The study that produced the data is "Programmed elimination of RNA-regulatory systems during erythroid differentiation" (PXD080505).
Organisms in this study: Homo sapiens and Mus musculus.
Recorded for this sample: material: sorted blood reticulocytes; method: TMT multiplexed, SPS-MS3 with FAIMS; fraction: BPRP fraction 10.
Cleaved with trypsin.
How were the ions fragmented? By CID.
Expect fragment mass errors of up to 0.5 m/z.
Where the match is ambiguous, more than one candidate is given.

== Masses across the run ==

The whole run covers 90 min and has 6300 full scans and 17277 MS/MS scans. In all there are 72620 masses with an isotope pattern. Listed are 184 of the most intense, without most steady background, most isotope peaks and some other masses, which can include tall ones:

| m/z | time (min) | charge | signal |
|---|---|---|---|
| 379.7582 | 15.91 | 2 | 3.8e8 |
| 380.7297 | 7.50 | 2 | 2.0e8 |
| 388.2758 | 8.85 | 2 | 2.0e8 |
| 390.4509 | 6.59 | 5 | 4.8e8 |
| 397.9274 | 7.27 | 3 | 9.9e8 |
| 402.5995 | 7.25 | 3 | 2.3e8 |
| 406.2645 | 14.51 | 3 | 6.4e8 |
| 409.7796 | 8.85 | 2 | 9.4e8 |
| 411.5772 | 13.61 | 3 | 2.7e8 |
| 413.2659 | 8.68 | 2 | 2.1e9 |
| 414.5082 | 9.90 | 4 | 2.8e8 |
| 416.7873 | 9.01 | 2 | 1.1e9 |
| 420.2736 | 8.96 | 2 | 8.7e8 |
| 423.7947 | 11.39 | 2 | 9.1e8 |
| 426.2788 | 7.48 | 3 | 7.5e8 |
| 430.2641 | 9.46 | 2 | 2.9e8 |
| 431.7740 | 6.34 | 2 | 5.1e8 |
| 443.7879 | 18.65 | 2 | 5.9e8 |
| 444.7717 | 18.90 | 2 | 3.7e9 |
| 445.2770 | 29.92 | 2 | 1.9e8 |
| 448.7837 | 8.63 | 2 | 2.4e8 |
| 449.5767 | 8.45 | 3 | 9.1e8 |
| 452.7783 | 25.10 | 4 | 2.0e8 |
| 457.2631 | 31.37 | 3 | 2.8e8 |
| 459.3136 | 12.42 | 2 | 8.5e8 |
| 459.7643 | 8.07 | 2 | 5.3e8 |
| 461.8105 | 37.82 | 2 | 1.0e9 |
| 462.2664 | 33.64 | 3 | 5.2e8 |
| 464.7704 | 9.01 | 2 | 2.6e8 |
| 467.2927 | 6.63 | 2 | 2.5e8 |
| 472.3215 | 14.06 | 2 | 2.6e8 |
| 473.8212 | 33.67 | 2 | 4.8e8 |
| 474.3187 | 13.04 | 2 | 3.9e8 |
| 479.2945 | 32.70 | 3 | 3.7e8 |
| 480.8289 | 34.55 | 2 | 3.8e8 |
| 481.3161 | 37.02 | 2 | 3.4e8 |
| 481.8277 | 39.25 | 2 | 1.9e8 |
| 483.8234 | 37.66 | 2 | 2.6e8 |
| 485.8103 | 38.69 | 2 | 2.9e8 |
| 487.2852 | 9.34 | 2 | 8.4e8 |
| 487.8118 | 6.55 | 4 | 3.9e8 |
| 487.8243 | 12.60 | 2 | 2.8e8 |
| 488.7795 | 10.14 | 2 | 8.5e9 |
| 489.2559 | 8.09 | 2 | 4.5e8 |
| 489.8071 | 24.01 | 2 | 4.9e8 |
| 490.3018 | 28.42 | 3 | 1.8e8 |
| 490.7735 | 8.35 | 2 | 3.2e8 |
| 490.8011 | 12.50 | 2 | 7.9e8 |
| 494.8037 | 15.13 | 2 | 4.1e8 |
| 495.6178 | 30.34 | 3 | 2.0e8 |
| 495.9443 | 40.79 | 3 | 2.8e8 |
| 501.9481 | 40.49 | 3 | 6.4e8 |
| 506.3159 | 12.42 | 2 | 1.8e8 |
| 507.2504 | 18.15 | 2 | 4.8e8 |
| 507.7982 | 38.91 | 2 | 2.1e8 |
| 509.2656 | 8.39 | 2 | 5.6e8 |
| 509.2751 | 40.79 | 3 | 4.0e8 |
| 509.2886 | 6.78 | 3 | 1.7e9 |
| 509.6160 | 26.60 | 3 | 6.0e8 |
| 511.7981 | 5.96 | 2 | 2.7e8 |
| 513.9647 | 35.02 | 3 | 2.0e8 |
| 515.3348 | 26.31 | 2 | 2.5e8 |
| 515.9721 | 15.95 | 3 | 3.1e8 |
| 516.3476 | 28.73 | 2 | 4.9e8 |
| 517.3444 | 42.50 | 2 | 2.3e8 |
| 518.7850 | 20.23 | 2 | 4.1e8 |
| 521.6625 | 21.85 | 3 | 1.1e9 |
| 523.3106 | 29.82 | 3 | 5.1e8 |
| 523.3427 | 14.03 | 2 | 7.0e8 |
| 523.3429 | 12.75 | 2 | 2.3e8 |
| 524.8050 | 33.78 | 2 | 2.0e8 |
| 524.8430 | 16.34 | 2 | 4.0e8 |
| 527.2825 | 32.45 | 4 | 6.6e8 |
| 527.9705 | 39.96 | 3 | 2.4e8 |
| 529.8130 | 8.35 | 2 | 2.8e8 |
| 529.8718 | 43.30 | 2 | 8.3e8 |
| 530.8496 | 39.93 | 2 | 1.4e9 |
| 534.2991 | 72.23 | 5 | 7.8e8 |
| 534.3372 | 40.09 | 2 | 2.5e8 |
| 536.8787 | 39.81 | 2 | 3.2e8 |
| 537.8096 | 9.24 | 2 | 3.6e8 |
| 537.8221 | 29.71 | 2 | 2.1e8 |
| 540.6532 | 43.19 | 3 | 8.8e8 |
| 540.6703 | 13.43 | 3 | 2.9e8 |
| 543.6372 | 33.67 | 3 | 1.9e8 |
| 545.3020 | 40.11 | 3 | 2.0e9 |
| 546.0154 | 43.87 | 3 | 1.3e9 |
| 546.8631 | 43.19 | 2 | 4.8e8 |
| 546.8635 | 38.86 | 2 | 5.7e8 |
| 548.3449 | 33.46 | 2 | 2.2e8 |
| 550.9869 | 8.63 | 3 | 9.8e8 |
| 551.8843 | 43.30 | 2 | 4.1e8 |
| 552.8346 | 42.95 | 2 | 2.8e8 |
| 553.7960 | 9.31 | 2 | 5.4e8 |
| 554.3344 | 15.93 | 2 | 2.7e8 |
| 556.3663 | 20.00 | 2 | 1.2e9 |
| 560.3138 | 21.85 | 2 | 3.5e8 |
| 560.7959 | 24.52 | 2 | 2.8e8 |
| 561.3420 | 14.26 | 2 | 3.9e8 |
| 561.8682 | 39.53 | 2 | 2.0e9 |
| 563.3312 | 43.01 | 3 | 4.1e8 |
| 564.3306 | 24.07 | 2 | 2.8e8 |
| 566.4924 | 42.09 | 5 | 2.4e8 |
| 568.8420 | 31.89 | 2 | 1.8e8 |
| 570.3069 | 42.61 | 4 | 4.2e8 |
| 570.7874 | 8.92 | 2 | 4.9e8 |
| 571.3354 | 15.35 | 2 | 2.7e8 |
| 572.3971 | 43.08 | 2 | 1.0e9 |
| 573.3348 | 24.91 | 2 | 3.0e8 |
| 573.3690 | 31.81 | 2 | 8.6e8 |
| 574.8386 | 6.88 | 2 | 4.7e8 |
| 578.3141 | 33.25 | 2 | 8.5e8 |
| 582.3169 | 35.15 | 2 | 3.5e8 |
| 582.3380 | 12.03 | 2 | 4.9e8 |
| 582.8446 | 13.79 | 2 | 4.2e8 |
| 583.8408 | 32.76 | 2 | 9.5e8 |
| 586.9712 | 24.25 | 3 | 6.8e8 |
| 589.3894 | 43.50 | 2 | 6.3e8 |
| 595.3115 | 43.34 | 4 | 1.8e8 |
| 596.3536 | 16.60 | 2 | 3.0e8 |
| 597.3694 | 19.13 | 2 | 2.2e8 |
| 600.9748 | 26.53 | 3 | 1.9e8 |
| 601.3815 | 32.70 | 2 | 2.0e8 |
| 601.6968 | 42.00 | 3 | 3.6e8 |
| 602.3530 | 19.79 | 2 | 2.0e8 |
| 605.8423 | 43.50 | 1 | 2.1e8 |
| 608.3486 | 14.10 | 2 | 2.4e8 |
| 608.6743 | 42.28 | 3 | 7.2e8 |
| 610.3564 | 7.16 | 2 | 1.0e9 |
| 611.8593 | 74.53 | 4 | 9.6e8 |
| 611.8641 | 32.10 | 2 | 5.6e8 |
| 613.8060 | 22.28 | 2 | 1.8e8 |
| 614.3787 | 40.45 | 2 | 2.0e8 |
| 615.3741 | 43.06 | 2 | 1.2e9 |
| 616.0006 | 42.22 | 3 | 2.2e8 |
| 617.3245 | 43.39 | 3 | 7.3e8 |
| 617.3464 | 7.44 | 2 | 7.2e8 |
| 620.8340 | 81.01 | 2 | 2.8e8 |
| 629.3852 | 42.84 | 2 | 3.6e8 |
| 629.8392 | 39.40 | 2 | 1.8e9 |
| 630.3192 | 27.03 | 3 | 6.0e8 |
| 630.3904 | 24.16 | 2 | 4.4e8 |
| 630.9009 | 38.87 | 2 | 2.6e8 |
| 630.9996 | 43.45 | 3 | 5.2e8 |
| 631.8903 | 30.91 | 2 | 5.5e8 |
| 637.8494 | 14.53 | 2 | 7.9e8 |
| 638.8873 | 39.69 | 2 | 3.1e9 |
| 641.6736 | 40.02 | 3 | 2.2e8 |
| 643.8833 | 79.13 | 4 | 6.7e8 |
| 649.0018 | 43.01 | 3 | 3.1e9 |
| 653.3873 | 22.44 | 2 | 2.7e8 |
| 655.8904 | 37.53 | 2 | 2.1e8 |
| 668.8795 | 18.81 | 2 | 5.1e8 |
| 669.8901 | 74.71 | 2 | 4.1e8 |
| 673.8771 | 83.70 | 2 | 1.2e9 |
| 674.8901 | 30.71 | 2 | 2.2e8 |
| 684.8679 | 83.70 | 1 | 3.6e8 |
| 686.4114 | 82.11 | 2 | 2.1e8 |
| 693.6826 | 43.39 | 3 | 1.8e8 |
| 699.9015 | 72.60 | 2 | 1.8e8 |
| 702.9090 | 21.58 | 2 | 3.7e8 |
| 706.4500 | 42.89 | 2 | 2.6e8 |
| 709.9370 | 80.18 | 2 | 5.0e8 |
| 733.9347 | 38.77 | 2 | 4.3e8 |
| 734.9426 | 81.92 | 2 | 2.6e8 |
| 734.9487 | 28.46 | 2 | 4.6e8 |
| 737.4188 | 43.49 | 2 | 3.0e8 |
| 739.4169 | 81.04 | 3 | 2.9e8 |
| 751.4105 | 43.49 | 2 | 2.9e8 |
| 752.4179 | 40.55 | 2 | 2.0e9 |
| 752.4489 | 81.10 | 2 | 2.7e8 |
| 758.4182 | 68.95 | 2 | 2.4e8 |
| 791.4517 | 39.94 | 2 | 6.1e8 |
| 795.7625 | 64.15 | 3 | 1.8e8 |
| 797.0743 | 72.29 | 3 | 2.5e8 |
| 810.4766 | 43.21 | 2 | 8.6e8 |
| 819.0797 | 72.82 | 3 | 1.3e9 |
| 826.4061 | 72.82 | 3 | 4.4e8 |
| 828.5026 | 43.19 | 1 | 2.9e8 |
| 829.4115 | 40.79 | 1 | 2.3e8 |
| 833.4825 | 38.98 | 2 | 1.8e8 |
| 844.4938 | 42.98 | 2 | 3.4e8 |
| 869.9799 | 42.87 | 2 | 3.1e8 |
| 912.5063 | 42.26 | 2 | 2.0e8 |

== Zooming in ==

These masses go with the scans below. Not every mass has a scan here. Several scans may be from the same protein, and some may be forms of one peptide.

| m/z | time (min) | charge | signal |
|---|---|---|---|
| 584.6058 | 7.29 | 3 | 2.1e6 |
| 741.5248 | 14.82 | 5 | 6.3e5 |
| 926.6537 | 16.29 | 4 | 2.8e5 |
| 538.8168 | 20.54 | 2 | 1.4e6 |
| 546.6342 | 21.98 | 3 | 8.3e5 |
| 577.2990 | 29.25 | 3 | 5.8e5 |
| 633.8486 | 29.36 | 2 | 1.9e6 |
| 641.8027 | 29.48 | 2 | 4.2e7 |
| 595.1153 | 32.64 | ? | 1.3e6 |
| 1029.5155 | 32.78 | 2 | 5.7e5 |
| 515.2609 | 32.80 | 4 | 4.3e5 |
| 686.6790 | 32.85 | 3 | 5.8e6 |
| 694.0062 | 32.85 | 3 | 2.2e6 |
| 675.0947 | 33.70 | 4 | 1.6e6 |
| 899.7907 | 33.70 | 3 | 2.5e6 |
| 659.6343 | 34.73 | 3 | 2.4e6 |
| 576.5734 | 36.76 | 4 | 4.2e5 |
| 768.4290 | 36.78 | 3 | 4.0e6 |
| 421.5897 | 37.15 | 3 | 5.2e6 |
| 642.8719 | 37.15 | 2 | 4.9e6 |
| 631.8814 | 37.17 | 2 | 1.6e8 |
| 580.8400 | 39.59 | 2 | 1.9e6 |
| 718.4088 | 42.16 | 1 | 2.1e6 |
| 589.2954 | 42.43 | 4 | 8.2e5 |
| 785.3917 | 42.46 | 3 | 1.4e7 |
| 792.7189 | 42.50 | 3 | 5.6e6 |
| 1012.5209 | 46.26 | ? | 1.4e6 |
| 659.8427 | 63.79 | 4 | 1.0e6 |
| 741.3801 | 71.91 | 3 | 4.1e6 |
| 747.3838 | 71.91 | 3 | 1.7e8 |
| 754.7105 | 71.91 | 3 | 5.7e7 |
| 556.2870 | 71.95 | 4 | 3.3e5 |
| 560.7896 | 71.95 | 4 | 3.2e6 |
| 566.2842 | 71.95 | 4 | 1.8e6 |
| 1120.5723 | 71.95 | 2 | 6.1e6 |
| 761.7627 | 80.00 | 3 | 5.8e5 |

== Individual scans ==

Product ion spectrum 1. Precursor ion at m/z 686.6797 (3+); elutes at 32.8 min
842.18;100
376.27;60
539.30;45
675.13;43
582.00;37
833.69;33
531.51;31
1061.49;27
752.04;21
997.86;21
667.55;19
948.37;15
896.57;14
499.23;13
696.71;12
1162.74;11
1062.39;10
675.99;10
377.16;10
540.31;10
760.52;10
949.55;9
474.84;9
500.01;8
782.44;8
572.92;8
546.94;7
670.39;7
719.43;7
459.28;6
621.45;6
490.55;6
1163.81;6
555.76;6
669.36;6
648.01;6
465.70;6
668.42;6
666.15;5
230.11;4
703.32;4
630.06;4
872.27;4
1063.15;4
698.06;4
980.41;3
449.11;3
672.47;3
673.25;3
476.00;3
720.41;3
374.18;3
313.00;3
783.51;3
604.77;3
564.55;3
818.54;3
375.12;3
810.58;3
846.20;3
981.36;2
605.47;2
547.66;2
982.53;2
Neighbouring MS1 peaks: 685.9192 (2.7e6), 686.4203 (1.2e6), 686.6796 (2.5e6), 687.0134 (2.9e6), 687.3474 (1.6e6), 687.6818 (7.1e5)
Peptide call: (tmt)-MDATANDITNDQYK(tmt)
Confidence in the match: 0.99
Lower-ranked matches: none in contention
Protein: Protein disulfide-isomerase A4 (Pdia4, P08003)
Peak assignments: 376.27 y1 | 377.16 y1 isotope | 474.84 b7++ | 499.23 y6++ | 531.51 b8++ | 539.30 y2 | 540.31 y2 isotope | 555.76 y7++ | 582.00 b9++ | 667.55 y3 | 668.42 y3 isotope | 670.39 y9++ | 696.71 b11++ | 719.43 b5 | 720.41 b5 isotope | 760.52 b12++ | 782.44 y4 | 783.51 y4 isotope | 842.18 b13++ | 896.57 y5 | 948.37 b7 | 949.55 b7 isotope | 997.86 y6 | 1061.49 b8 | 1062.39 b8 isotope | 1162.74 b9 | 1163.81 b9 isotope

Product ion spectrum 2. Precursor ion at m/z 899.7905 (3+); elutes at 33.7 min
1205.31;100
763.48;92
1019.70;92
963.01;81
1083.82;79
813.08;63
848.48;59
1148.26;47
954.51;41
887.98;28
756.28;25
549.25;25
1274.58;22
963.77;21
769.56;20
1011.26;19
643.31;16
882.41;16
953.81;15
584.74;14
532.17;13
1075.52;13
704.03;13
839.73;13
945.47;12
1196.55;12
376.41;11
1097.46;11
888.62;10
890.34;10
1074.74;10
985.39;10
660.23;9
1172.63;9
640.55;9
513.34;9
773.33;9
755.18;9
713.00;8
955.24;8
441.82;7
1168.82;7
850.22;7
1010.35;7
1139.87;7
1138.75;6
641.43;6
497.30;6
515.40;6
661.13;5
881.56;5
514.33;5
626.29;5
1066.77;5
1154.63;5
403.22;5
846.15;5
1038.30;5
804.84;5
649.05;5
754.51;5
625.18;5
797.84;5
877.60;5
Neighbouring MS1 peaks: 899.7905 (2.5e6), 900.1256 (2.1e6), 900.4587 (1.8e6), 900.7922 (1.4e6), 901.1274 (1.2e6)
Peptide call: C(cam)QNEQLQTAVTQQASQIQQHK(tmt)
Confidence in the match: 0.99
Lower-ranked matches: none in contention
Protein: General vesicular transport factor p115 (Uso1, Q9Z1Z0)
Peak assignments: 376.41 y1 | 403.22 b3 | 441.82 y5++ | 513.34 y2 | 532.17 b4 | 549.25 y7++ | 584.74 y8++ | 649.05 y9++ | 660.23 b5 | 704.03 y10-H2O++ | 713.00 y10++ | 754.51 y11-H2O++ | 756.28 b6-NH3 or b13-H2O++ | 763.48 y11++ | 769.56 y4 | 773.33 b6 | 813.08 y12++ | 848.48 y13++ | 882.41 y5 | 963.01 y15++ | 985.39 b8-NH3 | 1019.70 y16++ | 1074.74 y17-H2O++ | 1083.82 y17++ | 1097.46 y7 | 1148.26 y18++ | 1168.82 y8 | 1172.63 b10 | 1205.31 y19++

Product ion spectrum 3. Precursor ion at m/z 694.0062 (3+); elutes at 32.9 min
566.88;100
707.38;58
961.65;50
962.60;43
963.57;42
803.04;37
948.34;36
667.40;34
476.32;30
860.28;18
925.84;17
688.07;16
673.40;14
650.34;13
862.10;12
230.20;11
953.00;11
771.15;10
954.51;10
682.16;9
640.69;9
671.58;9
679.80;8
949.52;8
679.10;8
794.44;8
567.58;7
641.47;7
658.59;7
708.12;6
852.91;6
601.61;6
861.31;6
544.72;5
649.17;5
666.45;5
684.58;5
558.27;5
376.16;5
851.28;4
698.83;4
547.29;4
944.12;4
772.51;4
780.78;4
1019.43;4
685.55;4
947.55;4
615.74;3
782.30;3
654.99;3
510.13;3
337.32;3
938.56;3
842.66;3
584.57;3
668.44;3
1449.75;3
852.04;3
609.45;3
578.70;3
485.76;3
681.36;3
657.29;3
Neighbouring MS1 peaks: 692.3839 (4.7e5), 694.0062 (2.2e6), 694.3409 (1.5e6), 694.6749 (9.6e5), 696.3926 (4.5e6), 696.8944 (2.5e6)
Compared with scan 1, this peptide measures about 21.98 Da heavier. The peaks in common include scan 1's b7, y1 and y3. Shifted by that mass, divided by the ion's charge: that scan's b11++ to 707.38, b12++ to 771.15, b13++ to 852.91, y6 to 1019.43, y7++ to 566.88.
Peptide call: (tmt)-MDATANDITNDQYK(tmt) with a sodium ion in place of a proton (+21.982 Da); the site is not settled
Confidence in the match: 0.90
Lower-ranked matches: none in contention
Protein: Protein disulfide-isomerase A4 (Pdia4, P08003)
Peak assignments: 376.16 y1 | 476.32 b2 | 547.29 b3 | 566.88 y7++ | 650.34 y3-NH3 | 667.40 y3 | 668.44 y3 isotope | 681.36 y9++ | 688.07 prec-H2O+++ | 707.38 b11++ | 771.15 b12++ | 803.04 y12++ | 852.91 b13++ | 860.28 y13++ | 948.34 b7 | 949.52 b7 isotope | 1019.43 y6

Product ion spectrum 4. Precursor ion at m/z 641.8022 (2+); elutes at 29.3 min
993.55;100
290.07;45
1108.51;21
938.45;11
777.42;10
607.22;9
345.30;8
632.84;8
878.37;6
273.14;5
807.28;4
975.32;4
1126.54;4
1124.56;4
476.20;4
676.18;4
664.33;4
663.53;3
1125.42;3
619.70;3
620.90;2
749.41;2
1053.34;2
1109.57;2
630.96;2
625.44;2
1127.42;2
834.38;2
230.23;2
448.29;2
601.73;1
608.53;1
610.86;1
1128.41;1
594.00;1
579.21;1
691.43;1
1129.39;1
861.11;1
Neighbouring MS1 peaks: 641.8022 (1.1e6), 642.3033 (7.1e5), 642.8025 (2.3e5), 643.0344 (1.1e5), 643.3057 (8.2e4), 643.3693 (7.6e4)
Peptide call: (tmt)-DMMGLTDDR
Confidence in the match: 0.99
Lower-ranked matches: none in contention
Protein: GTPase-activating protein and VPS9 domain-containing protein 1 (Gapvd1, Q6PAR5)
Peak assignments: 273.14 y2-NH3 | 290.07 y2 | 345.30 b1 | 476.20 b2 | 607.22 b3 | 632.84 prec-H2O++ | 664.33 b4 | 676.18 y6 | 749.41 a5 | 777.42 b5 | 807.28 y7 | 878.37 b6 | 938.45 y8 | 975.32 b7-H2O | 993.55 b7 | 1108.51 b8 | 1109.57 b8 isotope

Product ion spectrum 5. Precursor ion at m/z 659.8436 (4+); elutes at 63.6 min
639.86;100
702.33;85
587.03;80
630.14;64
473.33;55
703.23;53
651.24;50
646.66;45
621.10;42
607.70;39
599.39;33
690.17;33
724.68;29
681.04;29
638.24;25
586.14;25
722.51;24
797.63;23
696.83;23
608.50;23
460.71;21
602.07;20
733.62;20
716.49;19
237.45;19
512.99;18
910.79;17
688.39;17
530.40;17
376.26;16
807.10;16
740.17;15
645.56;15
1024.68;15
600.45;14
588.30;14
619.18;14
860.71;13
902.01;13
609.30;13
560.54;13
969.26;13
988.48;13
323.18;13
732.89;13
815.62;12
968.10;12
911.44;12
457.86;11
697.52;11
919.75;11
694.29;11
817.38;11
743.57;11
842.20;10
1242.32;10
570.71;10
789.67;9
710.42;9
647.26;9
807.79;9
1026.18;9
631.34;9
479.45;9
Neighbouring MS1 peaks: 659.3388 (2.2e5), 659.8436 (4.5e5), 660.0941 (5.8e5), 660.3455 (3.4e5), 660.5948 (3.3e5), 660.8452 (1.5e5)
Peptide call: (tmt)-GWNDPPQFSYGLQTQTGGPK(tmt)
Confidence in the match: 0.99
Lower-ranked matches: none in contention
Protein: Steroid receptor RNA activator 1 (Sra1, Q80VJ2)
Peak assignments: 237.45 y2++ or b2++ | 376.26 y1 | 473.33 y2 | 530.40 y3 | 688.39 y5 | 690.17 y11++ | 702.33 b4 | 733.62 y12++ | 740.17 b11++ | 807.10 y13++ | 860.71 b13++ | 902.01 b14-H2O++ | 919.75 y15++ | 968.10 y16++ | 1024.68 b7

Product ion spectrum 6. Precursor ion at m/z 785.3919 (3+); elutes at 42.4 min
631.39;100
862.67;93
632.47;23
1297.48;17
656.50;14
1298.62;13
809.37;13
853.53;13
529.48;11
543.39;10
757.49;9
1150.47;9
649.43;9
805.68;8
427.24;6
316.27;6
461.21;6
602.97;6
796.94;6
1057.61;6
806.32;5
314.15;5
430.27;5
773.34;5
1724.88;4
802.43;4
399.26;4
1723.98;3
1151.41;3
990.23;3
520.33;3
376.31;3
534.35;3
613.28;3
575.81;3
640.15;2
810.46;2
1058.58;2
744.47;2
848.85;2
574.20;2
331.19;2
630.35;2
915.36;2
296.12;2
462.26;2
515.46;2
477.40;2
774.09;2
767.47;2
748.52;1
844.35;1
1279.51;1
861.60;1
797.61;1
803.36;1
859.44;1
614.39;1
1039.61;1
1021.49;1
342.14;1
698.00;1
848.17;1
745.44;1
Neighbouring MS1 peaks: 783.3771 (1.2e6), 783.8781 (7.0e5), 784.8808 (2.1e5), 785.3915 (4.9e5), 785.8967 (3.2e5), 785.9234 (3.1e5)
Peptide call: (tmt)-SC(cam)GSSTPDEFPTDIPGTK(tmt)
Confidence in the match: 0.99
Lower-ranked matches: none in contention
Protein: Eukaryotic translation initiation factor 2 subunit 3, X-linked (Eif2s3x, Q9Z0N1) (or a close relative)
Peak assignments: 316.27 y4++ | 376.31 y1 | 430.27 y6++ | 529.48 y8++ | 575.81 b9++ | 602.97 y9++ | 631.39 y4 | 632.47 y4 isotope | 649.43 b10++ | 744.47 y5 | 745.44 y5 isotope | 773.34 y12++ | 796.94 b13-H2O++ | 805.68 b13++ | 809.37 b6 | 810.46 b6 isotope | 853.53 b14-H2O++ | 862.67 b14++ | 990.23 b17++ | 1021.49 b8 | 1057.61 y8 | 1058.58 y8 isotope | 1150.47 b9 | 1151.41 b9 isotope | 1297.48 b10 | 1298.62 b10 isotope

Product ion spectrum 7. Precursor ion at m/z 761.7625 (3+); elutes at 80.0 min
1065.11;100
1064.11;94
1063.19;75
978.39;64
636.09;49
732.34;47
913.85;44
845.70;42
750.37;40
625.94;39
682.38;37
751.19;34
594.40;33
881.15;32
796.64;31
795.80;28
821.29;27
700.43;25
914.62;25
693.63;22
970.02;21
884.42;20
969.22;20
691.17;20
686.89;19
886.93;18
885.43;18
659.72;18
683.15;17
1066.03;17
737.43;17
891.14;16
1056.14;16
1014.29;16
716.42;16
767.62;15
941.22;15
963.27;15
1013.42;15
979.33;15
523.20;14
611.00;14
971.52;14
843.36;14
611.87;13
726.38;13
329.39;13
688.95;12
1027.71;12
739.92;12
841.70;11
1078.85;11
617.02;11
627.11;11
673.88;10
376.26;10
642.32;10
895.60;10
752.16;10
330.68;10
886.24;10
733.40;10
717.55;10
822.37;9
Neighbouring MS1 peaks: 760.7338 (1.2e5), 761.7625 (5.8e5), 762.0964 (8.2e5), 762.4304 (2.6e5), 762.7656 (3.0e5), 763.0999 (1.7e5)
Peptide call: no reliable match

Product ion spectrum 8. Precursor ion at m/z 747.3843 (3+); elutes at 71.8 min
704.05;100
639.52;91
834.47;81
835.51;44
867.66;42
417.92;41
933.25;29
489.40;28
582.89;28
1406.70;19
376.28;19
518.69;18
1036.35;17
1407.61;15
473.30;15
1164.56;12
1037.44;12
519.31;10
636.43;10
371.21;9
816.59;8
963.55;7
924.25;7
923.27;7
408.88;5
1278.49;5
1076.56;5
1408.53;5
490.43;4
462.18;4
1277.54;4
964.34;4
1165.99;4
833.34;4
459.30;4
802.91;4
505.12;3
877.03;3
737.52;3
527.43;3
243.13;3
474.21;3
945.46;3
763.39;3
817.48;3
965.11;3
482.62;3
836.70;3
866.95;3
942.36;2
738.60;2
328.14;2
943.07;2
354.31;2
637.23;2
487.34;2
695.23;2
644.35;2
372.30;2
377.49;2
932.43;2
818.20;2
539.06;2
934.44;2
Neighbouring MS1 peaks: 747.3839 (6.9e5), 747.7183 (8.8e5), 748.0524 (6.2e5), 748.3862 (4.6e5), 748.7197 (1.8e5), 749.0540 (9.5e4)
Peptide call: (tmt)-DC(cam)EEC(cam)IQLEPTFIK(tmt)
Confidence in the match: 0.99
Lower-ranked matches: none in contention
Protein: Stress-induced-phosphoprotein 1 (Stip1, Q60864)
Peak assignments: 376.28 y1 | 417.92 y5++ | 487.34 b2-H2O | 489.40 y2 | 490.43 y2 isotope | 505.12 b2 | 518.69 b6++ | 582.89 b7++ | 636.43 y3 | 637.23 y3 isotope | 639.52 b8++ | 704.05 b9++ | 737.52 y4 | 763.39 b4 | 802.91 b11++ | 816.59 y5-H2O | 834.47 y5 | 835.51 y5 isotope | 867.66 b12-H2O++ | 923.27 b5 | 933.25 b13++ | 945.46 y6-H2O | 963.55 y6 | 1036.35 b6 | 1037.44 b6 isotope | 1076.56 y7 | 1164.56 b7 | 1277.54 b8 | 1406.70 b9 | 1407.61 b9 isotope

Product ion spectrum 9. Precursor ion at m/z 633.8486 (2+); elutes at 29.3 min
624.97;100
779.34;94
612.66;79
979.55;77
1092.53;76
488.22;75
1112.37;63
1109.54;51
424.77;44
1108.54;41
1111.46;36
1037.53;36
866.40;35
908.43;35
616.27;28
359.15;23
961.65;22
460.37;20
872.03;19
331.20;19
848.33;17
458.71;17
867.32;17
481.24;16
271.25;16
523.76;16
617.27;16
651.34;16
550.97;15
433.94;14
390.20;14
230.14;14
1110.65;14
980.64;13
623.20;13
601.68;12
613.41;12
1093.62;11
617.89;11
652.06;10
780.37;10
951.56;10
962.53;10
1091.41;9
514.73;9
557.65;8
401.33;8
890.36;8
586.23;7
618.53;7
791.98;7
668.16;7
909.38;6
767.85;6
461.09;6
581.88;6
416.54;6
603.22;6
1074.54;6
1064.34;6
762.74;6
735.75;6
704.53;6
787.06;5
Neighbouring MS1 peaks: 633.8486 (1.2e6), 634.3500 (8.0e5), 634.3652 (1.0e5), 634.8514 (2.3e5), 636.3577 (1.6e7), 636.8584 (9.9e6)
Peptide call: (tmt)-EEYQSLIR
Confidence in the match: 0.99
Lower-ranked matches: none in contention
Protein: Ubiquitin-fold modifier-conjugating enzyme 1 (Ufc1, Q9CR09)
Peak assignments: 331.20 a1 | 359.15 b1 | 390.20 y6++ | 401.33 y3 | 488.22 y4 or b2 | 616.27 y5 | 623.20 a3 | 624.97 prec-H2O++ | 651.34 b3 | 779.34 y6 or b4 | 848.33 b5-H2O | 866.40 b5 | 867.32 b5 isotope | 890.36 y7-H2O | 908.43 y7 | 909.38 y7 isotope | 979.55 b6 | 980.64 b6 isotope | 1074.54 b7-H2O | 1092.53 b7 | 1093.62 b7 isotope

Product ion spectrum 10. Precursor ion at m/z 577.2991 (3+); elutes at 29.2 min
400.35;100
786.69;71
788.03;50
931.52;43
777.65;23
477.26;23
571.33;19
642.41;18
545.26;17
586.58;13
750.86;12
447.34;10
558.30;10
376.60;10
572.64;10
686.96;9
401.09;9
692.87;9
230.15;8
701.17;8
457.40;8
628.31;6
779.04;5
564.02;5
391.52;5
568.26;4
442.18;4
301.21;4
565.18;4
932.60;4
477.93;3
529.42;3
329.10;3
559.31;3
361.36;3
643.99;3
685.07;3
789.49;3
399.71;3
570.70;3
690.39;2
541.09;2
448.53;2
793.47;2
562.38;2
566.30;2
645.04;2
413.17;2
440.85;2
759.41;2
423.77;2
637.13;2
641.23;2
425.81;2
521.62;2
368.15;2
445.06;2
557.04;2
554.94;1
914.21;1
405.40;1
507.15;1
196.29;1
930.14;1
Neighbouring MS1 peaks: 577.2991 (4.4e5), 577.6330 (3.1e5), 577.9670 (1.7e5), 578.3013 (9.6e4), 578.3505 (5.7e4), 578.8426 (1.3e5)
Peptide call: (tmt)-VQEMVDSNEAK(tmt) and a sodium ion in place of a proton (+21.982 Da), position not fixed by the fragments
Confidence in the match: 0.90
Lower-ranked matches: none in contention
Protein: GTPase-activating protein and VPS9 domain-containing protein 1 (Gapvd1, Q6PAR5)
Peak assignments: 376.60 y1 | 447.34 y2 | 448.53 y2 isotope | 457.40 b2 | 477.26 b6++ | 586.58 b3 | 642.41 b9++ | 777.65 y5

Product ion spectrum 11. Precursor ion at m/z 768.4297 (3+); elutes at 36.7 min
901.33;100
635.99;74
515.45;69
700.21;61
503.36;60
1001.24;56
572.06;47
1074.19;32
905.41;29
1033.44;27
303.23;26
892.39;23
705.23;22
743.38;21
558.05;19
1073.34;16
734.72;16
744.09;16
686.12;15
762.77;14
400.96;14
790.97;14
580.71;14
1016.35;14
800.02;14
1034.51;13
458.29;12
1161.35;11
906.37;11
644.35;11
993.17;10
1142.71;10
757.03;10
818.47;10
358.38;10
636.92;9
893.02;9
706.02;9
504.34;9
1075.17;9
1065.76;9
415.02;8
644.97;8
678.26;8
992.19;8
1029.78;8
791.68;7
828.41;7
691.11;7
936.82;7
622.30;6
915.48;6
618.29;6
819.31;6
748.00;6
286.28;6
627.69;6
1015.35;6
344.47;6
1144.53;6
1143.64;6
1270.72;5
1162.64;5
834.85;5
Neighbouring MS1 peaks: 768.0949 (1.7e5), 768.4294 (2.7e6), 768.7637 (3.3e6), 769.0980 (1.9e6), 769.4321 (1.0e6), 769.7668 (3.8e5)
Peptide call: (tmt)-K(tmt)QISNLQQSISDAEQR
Confidence in the match: 0.99
Lower-ranked matches: none in contention
Protein: Keratin, type II cytoskeletal 1 (KRT1, P04264, Homo sapiens) (or a close relative), a common contaminant
Peak assignments: 286.28 y2-NH3 | 303.23 y2 | 358.38 b2++ | 458.29 b4++ | 503.36 y4 | 504.34 y4 isotope | 515.45 b5++ | 572.06 b6++ | 618.29 y5 | 635.99 b7++ | 691.11 b8-H2O++ | 700.21 b8++ | 705.23 y6 | 743.38 b9++ | 762.77 prec-H2O+++ | 790.97 b10-H2O++ | 800.02 b10++ | 818.47 y7 | 819.31 y7 isotope | 828.41 b3 | 901.33 b12++ | 905.41 y8 | 906.37 y8 isotope | 915.48 b4 | 936.82 b13++ | 992.19 b14-H2O++ | 1001.24 b14++ | 1029.78 b5 | 1033.44 y9 | 1034.51 y9 isotope | 1142.71 b6 | 1143.64 b6 isotope | 1144.53 y10-NH3 | 1161.35 y10 | 1270.72 b7

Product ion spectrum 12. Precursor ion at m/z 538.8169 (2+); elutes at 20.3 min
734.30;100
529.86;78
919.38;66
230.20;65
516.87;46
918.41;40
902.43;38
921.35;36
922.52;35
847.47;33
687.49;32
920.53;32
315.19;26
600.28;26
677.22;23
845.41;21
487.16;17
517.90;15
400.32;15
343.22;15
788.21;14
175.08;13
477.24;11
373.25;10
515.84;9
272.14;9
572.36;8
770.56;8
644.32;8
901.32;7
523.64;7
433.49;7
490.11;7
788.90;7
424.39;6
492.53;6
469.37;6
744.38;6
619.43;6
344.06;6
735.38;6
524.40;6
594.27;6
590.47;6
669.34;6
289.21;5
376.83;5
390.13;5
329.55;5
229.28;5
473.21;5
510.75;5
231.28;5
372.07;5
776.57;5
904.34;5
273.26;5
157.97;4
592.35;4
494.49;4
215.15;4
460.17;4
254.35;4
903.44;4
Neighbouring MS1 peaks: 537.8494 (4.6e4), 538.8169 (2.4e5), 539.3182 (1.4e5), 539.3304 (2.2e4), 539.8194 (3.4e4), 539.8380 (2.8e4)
Peptide call: (tmt)-IGSLSTGGR
Confidence in the match: 0.99
Lower-ranked matches: none in contention
Protein: Eukaryotic translation initiation factor 2 subunit 3, X-linked (Eif2s3x, Q9Z0N1) (or a close relative)
Peak assignments: 157.97 y1-NH3 | 175.08 y1 | 272.14 y3-NH3 | 289.21 y3 | 315.19 a1 | 343.22 b1 | 373.25 y4-NH3 | 390.13 y4 | 400.32 b2 | 460.17 y5-NH3 | 477.24 y5 | 487.16 b3 | 529.86 prec-H2O++ | 572.36 a4 or y6-H2O | 600.28 b4 | 669.34 b5-H2O | 677.22 y7 | 687.49 b5 | 734.30 y8 | 735.38 y8 isotope | 770.56 b6-H2O | 788.21 b6 | 845.41 b7 | 902.43 b8 | 903.44 b8 isotope

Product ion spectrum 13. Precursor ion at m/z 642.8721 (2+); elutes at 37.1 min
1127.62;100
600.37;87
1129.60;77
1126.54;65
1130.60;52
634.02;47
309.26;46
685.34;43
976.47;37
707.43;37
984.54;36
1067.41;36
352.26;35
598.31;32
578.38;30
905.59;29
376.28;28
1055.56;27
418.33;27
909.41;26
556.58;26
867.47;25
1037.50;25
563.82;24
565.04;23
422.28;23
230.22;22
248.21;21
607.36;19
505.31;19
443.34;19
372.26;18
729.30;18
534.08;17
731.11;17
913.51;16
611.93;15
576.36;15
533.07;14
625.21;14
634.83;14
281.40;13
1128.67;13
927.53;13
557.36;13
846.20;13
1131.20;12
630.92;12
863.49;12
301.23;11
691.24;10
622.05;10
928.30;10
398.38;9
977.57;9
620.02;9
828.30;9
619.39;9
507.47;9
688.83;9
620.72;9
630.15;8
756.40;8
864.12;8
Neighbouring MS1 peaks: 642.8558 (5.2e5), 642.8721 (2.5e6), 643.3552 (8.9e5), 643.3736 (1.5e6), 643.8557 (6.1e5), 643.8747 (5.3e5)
Peptide call: (tmt)-AAALEAMK(tmt) + a sodium ion in place of a proton (+21.982 Da) (site open)
Confidence in the match: 0.90
Lower-ranked matches: none in contention
Protein: Stress-induced-phosphoprotein 1 (Stip1, Q60864)
Peak assignments: 301.23 b1 | 372.26 b2 | 376.28 y1 | 443.34 b3 | 507.47 y2 | 578.38 y3 | 634.02 prec-H2O++ | 707.43 b5 | 729.30 y4 | 909.41 b7 | 913.51 y6 | 984.54 y7

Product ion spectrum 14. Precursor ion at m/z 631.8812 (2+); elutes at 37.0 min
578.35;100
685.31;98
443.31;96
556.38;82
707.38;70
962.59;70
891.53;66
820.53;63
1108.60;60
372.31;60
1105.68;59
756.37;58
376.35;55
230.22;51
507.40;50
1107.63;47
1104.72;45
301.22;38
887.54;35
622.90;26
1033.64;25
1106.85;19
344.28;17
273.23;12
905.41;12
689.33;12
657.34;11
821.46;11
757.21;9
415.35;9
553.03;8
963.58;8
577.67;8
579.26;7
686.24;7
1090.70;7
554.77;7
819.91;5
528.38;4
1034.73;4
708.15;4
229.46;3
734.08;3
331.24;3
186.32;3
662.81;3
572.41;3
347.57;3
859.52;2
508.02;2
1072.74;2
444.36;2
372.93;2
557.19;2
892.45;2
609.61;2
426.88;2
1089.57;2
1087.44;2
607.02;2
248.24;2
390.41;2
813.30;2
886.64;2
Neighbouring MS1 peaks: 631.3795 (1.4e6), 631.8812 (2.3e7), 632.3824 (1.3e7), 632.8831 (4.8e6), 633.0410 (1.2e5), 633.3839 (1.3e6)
Relative to scan 13, the neutral mass is about 21.98 Da lighter. Shared peaks include that scan's b1, b2, b3, y1, y2 and y3. Moved by the same mass: scan 13's b5 to 685.31, b7 to 887.54, y4 to 707.38, y6 to 891.53, y7 to 962.59.
Peptide call: (tmt)-AAALEAMK(tmt)
Confidence in the match: 0.99
Lower-ranked matches: none in contention
Protein: Stress-induced-phosphoprotein 1 (Stip1, Q60864)
Peak assignments: 273.23 a1 | 301.22 b1 | 344.28 a2 | 372.31 b2 | 376.35 y1 | 415.35 a3 | 443.31 b3 | 444.36 b3 isotope | 507.40 y2 | 528.38 a4 | 556.38 b4 | 557.19 b4 isotope | 578.35 y3 | 579.26 y3 isotope | 622.90 prec-H2O++ | 657.34 a5 | 685.31 b5 | 686.24 b5 isotope | 689.33 y4-H2O | 707.38 y4 | 756.37 b6 | 757.21 b6 isotope | 820.53 y5 | 821.46 y5 isotope | 859.52 a7 | 887.54 b7 | 891.53 y6 | 892.45 y6 isotope | 962.59 y7 | 963.58 y7 isotope

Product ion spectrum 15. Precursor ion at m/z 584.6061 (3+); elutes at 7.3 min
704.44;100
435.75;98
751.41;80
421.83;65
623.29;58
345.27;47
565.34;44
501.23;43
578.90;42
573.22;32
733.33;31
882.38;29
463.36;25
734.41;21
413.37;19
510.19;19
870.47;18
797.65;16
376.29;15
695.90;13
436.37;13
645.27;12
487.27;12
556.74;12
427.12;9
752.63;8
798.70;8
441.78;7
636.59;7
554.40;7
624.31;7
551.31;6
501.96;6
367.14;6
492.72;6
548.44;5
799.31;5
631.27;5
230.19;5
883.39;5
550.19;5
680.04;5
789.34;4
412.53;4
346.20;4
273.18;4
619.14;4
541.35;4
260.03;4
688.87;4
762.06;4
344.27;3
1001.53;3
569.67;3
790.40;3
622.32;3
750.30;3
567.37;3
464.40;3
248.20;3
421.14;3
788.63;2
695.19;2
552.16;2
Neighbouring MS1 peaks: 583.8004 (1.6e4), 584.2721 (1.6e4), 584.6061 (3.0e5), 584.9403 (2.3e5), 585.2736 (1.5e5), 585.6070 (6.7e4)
Peptide call: (tmt)-N(deam)GGC(cam)NHMQC(cam)SK(tmt)
Confidence in the match: 0.95
Lower-ranked matches: none in contention
Protein: E3 ubiquitin-protein ligase ARIH2 (Arih2, Q9Z1K6)
Peak assignments: 345.27 b1 | 376.29 y1 | 427.12 b6-H2O++ or b6-NH3++ | 435.75 b6++ | 441.78 y5++ | 463.36 y2 | 464.40 y2 isotope | 501.23 b7++ | 510.19 y6++ | 565.34 b8++ | 567.37 y7++ | 578.90 prec-H2O+++ | 619.14 b4 | 623.29 y3 | 624.31 y3 isotope | 645.27 b9++ | 688.87 b10++ | 704.44 y10++ | 733.33 b5 | 751.41 y4 | 870.47 b6 | 882.38 y5 | 883.39 y5 isotope

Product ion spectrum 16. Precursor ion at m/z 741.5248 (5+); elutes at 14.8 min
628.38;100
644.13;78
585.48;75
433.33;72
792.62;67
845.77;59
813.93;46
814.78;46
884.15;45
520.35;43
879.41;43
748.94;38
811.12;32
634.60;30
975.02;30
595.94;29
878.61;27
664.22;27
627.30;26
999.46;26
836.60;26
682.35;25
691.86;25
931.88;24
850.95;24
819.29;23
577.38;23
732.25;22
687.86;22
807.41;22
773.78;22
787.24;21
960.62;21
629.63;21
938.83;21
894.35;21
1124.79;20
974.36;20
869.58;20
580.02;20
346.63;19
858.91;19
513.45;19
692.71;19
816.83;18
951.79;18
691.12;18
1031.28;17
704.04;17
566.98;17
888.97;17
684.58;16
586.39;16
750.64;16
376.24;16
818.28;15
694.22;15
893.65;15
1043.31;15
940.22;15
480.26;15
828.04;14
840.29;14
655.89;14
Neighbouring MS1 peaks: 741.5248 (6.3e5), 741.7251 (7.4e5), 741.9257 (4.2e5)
Peptide call: no peptide assigned

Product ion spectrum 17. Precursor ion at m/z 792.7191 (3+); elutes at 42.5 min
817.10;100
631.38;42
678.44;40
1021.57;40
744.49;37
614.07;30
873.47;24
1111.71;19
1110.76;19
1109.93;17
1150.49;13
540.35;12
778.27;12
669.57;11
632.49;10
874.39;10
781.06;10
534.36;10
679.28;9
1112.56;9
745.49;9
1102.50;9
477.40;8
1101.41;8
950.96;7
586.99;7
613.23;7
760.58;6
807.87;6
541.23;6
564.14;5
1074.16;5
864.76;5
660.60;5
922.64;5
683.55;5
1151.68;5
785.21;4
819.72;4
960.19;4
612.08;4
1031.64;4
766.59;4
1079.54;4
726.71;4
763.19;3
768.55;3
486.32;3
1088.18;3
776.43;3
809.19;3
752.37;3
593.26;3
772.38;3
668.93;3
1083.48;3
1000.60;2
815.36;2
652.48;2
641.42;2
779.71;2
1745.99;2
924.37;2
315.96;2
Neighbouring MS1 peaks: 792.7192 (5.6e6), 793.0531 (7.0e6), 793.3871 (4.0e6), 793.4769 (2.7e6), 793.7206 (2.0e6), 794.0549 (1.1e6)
Peptide call: not identified

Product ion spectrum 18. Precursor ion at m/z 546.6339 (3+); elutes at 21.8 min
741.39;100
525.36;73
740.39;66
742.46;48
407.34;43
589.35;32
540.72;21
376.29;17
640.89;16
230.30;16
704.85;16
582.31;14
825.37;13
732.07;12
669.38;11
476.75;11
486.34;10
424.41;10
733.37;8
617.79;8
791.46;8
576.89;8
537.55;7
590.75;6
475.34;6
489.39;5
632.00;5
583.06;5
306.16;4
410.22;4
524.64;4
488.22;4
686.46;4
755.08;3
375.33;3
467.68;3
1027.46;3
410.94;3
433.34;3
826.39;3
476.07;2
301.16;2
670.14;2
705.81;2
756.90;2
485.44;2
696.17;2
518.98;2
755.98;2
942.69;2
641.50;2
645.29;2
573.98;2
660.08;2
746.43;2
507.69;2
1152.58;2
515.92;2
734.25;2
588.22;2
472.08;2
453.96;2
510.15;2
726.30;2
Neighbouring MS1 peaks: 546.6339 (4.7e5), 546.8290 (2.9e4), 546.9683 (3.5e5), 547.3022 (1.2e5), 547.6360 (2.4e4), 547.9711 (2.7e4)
Peptide call: no reliable match

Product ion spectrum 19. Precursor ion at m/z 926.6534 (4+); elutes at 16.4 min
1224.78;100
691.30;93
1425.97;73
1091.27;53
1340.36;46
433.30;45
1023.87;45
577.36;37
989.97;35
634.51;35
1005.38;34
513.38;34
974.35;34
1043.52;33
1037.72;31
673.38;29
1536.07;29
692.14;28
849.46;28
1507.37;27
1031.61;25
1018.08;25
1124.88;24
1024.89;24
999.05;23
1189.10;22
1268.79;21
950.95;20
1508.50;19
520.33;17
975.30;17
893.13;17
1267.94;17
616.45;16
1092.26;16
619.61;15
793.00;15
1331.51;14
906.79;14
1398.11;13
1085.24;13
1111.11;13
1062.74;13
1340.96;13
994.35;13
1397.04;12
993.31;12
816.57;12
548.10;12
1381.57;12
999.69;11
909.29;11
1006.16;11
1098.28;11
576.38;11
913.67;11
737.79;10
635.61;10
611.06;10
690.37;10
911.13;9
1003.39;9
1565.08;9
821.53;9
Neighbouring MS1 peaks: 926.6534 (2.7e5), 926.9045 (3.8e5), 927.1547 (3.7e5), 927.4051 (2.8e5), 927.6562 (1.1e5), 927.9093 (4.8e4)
Peptide call: unassigned

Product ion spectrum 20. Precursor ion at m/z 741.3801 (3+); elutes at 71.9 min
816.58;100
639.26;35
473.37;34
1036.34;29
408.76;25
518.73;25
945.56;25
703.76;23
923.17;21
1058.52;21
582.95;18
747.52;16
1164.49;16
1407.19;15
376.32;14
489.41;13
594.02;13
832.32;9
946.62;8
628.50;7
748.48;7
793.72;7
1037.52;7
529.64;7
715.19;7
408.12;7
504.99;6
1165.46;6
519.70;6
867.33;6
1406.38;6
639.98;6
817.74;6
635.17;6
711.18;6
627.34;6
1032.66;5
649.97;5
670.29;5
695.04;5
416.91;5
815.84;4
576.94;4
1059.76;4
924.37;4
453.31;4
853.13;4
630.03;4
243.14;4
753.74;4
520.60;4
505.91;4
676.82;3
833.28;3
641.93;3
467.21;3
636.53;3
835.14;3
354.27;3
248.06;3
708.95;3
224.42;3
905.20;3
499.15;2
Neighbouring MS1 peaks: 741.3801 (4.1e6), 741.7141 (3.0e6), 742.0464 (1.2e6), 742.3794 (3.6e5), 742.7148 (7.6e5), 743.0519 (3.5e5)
Relative to scan 8, this peptide measures about 18.01 Da lighter. Shared peaks include scan 8's b6++, b7, b7++, b8++, b9++, y1, y2 and y3. Moved by the same mass, divided by the ion's charge: scan 8's y5 to 816.58, y5++ to 408.76, y6 to 945.56, y7 to 1058.52.
Peptide call: (tmt)-DC(cam)EEC(cam)IQLEPT(-h2o)FIK(tmt)
Confidence in the match: 0.90
Lower-ranked matches: none in contention
Protein: Stress-induced-phosphoprotein 1 (Stip1, Q60864)
Peak assignments: 376.32 y1 | 408.76 y5++ | 473.37 y6++ | 489.41 y2 | 518.73 b6++ | 582.95 b7++ | 594.02 y8++ | 636.53 y3 | 639.26 b8++ | 703.76 b9++ | 816.58 y5 | 817.74 y5 isotope | 923.17 b5 | 924.37 b5 isotope | 945.56 y6 | 946.62 y6 isotope | 1036.34 b6 | 1037.52 b6 isotope | 1058.52 y7 | 1164.49 b7 | 1165.46 b7 isotope

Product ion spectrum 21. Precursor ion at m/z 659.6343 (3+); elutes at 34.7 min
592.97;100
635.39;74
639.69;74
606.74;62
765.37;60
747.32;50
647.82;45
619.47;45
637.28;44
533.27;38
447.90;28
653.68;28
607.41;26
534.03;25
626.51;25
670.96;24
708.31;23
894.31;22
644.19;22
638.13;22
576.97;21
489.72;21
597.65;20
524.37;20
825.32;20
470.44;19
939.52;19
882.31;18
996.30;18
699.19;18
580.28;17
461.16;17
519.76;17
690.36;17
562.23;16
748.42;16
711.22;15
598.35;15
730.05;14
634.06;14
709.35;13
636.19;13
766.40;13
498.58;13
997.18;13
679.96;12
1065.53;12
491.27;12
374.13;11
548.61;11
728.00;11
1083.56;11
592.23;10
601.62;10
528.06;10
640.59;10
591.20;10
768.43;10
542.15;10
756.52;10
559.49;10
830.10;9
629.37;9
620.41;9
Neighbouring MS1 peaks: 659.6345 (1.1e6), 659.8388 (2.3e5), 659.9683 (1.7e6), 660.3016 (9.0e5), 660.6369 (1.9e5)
Peptide call: (tmt)-FSSC(cam)GGGGGS(-h2o)FGAGGGFGSR
Confidence in the match: 0.60
Lower-ranked matches: none of these (0.40)
Protein: Keratin, type II cytoskeletal 1 (KRT1, P04264, Homo sapiens) (or a close relative), a common contaminant, if the peptide is right
Peak assignments: 491.27 y11++ | 519.76 y12++ | 533.27 b10++ | 562.23 y6-H2O | 576.97 y14++ | 580.28 y6 | 606.74 b11++ | 634.06 y16++ | 635.39 b12++ | 637.28 y7 | 638.13 y7 isotope | 670.96 b13++ | 690.36 y8-H2O or b14-H2O++ | 699.19 b14++ | 708.31 y8 | 709.35 y8 isotope | 711.22 b4 | 728.00 b15++ | 747.32 b16-H2O++ or y9-H2O | 756.52 b16++ | 765.37 y9 | 766.40 y9 isotope | 768.43 b5 | 825.32 b6 | 830.10 b17++ | 882.31 b7 | 939.52 b8 | 996.30 b9 | 997.18 b9 isotope | 1065.53 b10

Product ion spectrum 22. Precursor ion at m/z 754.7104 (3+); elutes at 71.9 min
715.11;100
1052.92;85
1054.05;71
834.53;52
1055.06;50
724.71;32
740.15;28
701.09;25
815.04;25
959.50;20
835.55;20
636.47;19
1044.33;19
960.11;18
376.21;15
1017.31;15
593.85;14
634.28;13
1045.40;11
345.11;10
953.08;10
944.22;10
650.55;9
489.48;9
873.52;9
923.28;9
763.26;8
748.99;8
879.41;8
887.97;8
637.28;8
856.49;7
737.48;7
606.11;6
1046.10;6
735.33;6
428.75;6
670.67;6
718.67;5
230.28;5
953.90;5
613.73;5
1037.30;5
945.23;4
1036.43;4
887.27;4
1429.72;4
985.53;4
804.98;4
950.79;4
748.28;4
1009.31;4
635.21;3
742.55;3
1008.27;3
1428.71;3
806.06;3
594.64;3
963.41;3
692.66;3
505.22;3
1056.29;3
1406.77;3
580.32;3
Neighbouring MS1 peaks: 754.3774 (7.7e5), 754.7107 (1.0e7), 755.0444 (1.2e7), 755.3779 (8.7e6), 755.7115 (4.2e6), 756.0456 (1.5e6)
Compared with scan 8, this peptide measures about 21.98 Da heavier. Recurring here: that scan's b2, b5, b6, y1, y2, y3, y4 and y5. Shifted by that mass, divided by the ion's charge: that scan's b9 to 1428.71, b9++ to 715.11, b13++ to 944.22, y6 to 985.53.
Peptide call: (tmt)-DC(cam)EEC(cam)IQLEPTFIK(tmt) with a sodium ion in place of a proton (+21.982 Da); the site is not settled
Confidence in the match: 0.90
Lower-ranked matches: none in contention
Protein: Stress-induced-phosphoprotein 1 (Stip1, Q60864)
Peak assignments: 345.11 b1 | 376.21 y1 | 489.48 y2 | 505.22 b2 | 634.28 b3 | 635.21 b3 isotope | 636.47 y3 | 637.28 y3 isotope | 670.67 y9++ | 715.11 b9++ | 735.33 a4 | 737.48 y4 | 748.99 prec-H2O+++ | 804.98 b11-H2O++ | 815.04 y11++ | 834.53 y5 | 835.55 y5 isotope | 879.41 y12++ | 923.28 b5 | 944.22 b13++ | 959.50 y13++ | 985.53 y6 | 1036.43 b6 | 1428.71 b9

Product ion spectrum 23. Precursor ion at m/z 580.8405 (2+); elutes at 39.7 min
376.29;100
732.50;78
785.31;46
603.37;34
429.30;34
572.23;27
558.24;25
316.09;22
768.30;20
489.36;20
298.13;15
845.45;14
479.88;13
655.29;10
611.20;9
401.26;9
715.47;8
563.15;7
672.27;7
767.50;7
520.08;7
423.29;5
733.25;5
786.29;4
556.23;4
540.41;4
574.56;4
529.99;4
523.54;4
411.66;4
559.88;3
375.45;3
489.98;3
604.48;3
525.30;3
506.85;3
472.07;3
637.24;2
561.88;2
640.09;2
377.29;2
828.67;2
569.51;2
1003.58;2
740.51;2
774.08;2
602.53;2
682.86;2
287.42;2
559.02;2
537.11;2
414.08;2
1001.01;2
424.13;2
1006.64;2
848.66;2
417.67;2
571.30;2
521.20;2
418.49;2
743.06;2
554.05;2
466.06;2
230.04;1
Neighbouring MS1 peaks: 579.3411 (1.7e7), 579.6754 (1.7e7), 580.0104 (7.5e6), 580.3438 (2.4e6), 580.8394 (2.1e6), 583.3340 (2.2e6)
Peptide call: DSLIENLK(tmt)
Confidence in the match: 0.99
Lower-ranked matches: none in contention
Protein: General vesicular transport factor p115 (Uso1, Q9Z1Z0)
Peak assignments: 298.13 b3-H2O | 316.09 b3 | 376.29 y1 | 377.29 y1 isotope | 401.26 a4 | 423.29 y5++ | 429.30 b4 | 479.88 y6++ | 489.36 y2 | 558.24 b5 | 603.37 y3 | 604.48 y3 isotope | 655.29 b6-NH3 | 672.27 b6 | 715.47 y4-NH3 | 732.50 y4 | 767.50 b7-H2O | 768.30 b7-NH3 | 785.31 b7 | 786.29 b7 isotope | 845.45 y5

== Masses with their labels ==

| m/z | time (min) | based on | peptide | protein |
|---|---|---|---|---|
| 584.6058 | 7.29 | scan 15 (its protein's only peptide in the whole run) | (tmt)-N(deam)GGC(cam)NHMQC(cam)SK(tmt) | Arih2 (rests on one peptide) |
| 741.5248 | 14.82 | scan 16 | unknown | - |
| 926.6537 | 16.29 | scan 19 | unknown | - |
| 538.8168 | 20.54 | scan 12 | (tmt)-IGSLSTGGR | Eif2s3x (or a close relative) |
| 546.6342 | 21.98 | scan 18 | unknown | - |
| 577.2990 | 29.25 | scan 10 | (tmt)-VQEMVDSNEAK(tmt), carrying a sodium ion in place of a proton (+21.982 Da) at an undetermined site | Gapvd1 |
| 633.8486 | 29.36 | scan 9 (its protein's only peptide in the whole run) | (tmt)-EEYQSLIR | Ufc1 (rests on one peptide) |
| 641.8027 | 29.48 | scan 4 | (tmt)-DMMGLTDDR | Gapvd1 |
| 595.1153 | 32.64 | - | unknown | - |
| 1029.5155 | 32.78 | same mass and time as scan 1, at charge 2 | (tmt)-MDATANDITNDQYK(tmt) | Pdia4 |
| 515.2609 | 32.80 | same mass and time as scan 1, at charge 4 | (tmt)-MDATANDITNDQYK(tmt) | Pdia4 |
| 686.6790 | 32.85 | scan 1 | (tmt)-MDATANDITNDQYK(tmt) | Pdia4 |
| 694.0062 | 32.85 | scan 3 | (tmt)-MDATANDITNDQYK(tmt) plus a sodium ion in place of a proton (+21.982 Da), site not determined | Pdia4 |
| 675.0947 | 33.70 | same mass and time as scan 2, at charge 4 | C(cam)QNEQLQTAVTQQASQIQQHK(tmt) | Uso1 |
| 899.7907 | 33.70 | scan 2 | C(cam)QNEQLQTAVTQQASQIQQHK(tmt) | Uso1 |
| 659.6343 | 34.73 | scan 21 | (tmt)-FSSC(cam)GGGGGS(-h2o)FGAGGGFGSR (uncertain) | KRT1 of Homo sapiens (or a close relative), a contaminant, if the peptide is right |
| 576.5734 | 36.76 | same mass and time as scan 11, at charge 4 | (tmt)-K(tmt)QISNLQQSISDAEQR | KRT1 of Homo sapiens (or a close relative), a contaminant |
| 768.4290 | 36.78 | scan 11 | (tmt)-K(tmt)QISNLQQSISDAEQR | KRT1 of Homo sapiens (or a close relative), a contaminant |
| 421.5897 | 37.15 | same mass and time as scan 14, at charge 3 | (tmt)-AAALEAMK(tmt) | Stip1 |
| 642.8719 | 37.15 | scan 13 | (tmt)-AAALEAMK(tmt) with a sodium ion in place of a proton (+21.982 Da); the site is not settled | Stip1 |
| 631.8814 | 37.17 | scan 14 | (tmt)-AAALEAMK(tmt) | Stip1 |
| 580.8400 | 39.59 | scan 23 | DSLIENLK(tmt) | Uso1 |
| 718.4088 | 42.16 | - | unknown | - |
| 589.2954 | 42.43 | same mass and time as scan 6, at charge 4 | (tmt)-SC(cam)GSSTPDEFPTDIPGTK(tmt) | Eif2s3x (or a close relative) |
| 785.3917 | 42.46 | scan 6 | (tmt)-SC(cam)GSSTPDEFPTDIPGTK(tmt) | Eif2s3x (or a close relative) |
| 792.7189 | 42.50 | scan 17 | unknown | - |
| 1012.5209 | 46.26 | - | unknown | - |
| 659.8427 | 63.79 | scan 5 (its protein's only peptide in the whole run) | (tmt)-GWNDPPQFSYGLQTQTGGPK(tmt) | Sra1 (rests on one peptide) |
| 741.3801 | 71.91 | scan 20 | (tmt)-DC(cam)EEC(cam)IQLEPT(-h2o)FIK(tmt) | Stip1 |
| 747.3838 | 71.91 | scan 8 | (tmt)-DC(cam)EEC(cam)IQLEPTFIK(tmt) | Stip1 |
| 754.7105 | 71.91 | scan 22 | (tmt)-DC(cam)EEC(cam)IQLEPTFIK(tmt) with a sodium ion in place of a proton (+21.982 Da); the site is not settled | Stip1 |
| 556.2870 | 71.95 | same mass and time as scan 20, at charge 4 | (tmt)-DC(cam)EEC(cam)IQLEPT(-h2o)FIK(tmt) | Stip1 |
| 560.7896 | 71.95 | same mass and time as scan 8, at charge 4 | (tmt)-DC(cam)EEC(cam)IQLEPTFIK(tmt) | Stip1 |
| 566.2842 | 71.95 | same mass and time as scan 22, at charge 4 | (tmt)-DC(cam)EEC(cam)IQLEPTFIK(tmt) + a sodium ion in place of a proton (+21.982 Da) (site open) | Stip1 |
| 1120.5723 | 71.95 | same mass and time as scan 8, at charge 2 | (tmt)-DC(cam)EEC(cam)IQLEPTFIK(tmt) | Stip1 |
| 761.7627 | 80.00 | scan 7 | unknown | - |

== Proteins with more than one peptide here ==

- Scans 2 and 23: 2 peptides of General vesicular transport factor p115 (Uso1, Q9Z1Z0). These scans cover residues 678-698 and 757-764 of its 959 residues.
- Scans 4 and 10: 2 peptides of GTPase-activating protein and VPS9 domain-containing protein 1 (Gapvd1, Q6PAR5). These scans cover residues 247-257 and 637-645 of its 1458 residues.
- Scans 6 and 12: 2 peptides of Eukaryotic translation initiation factor 2 subunit 3, X-linked (Eif2s3x, Q9Z0N1). These scans cover residues 104-121 and 408-416 of its 472 residues. Each could also come from a close relative.
- Scans 8, 13, 14, 20 and 22: 2 peptides of Stress-induced-phosphoprotein 1 (Stip1, Q60864). These scans cover residues 416-429 and 435-442 of its 543 residues.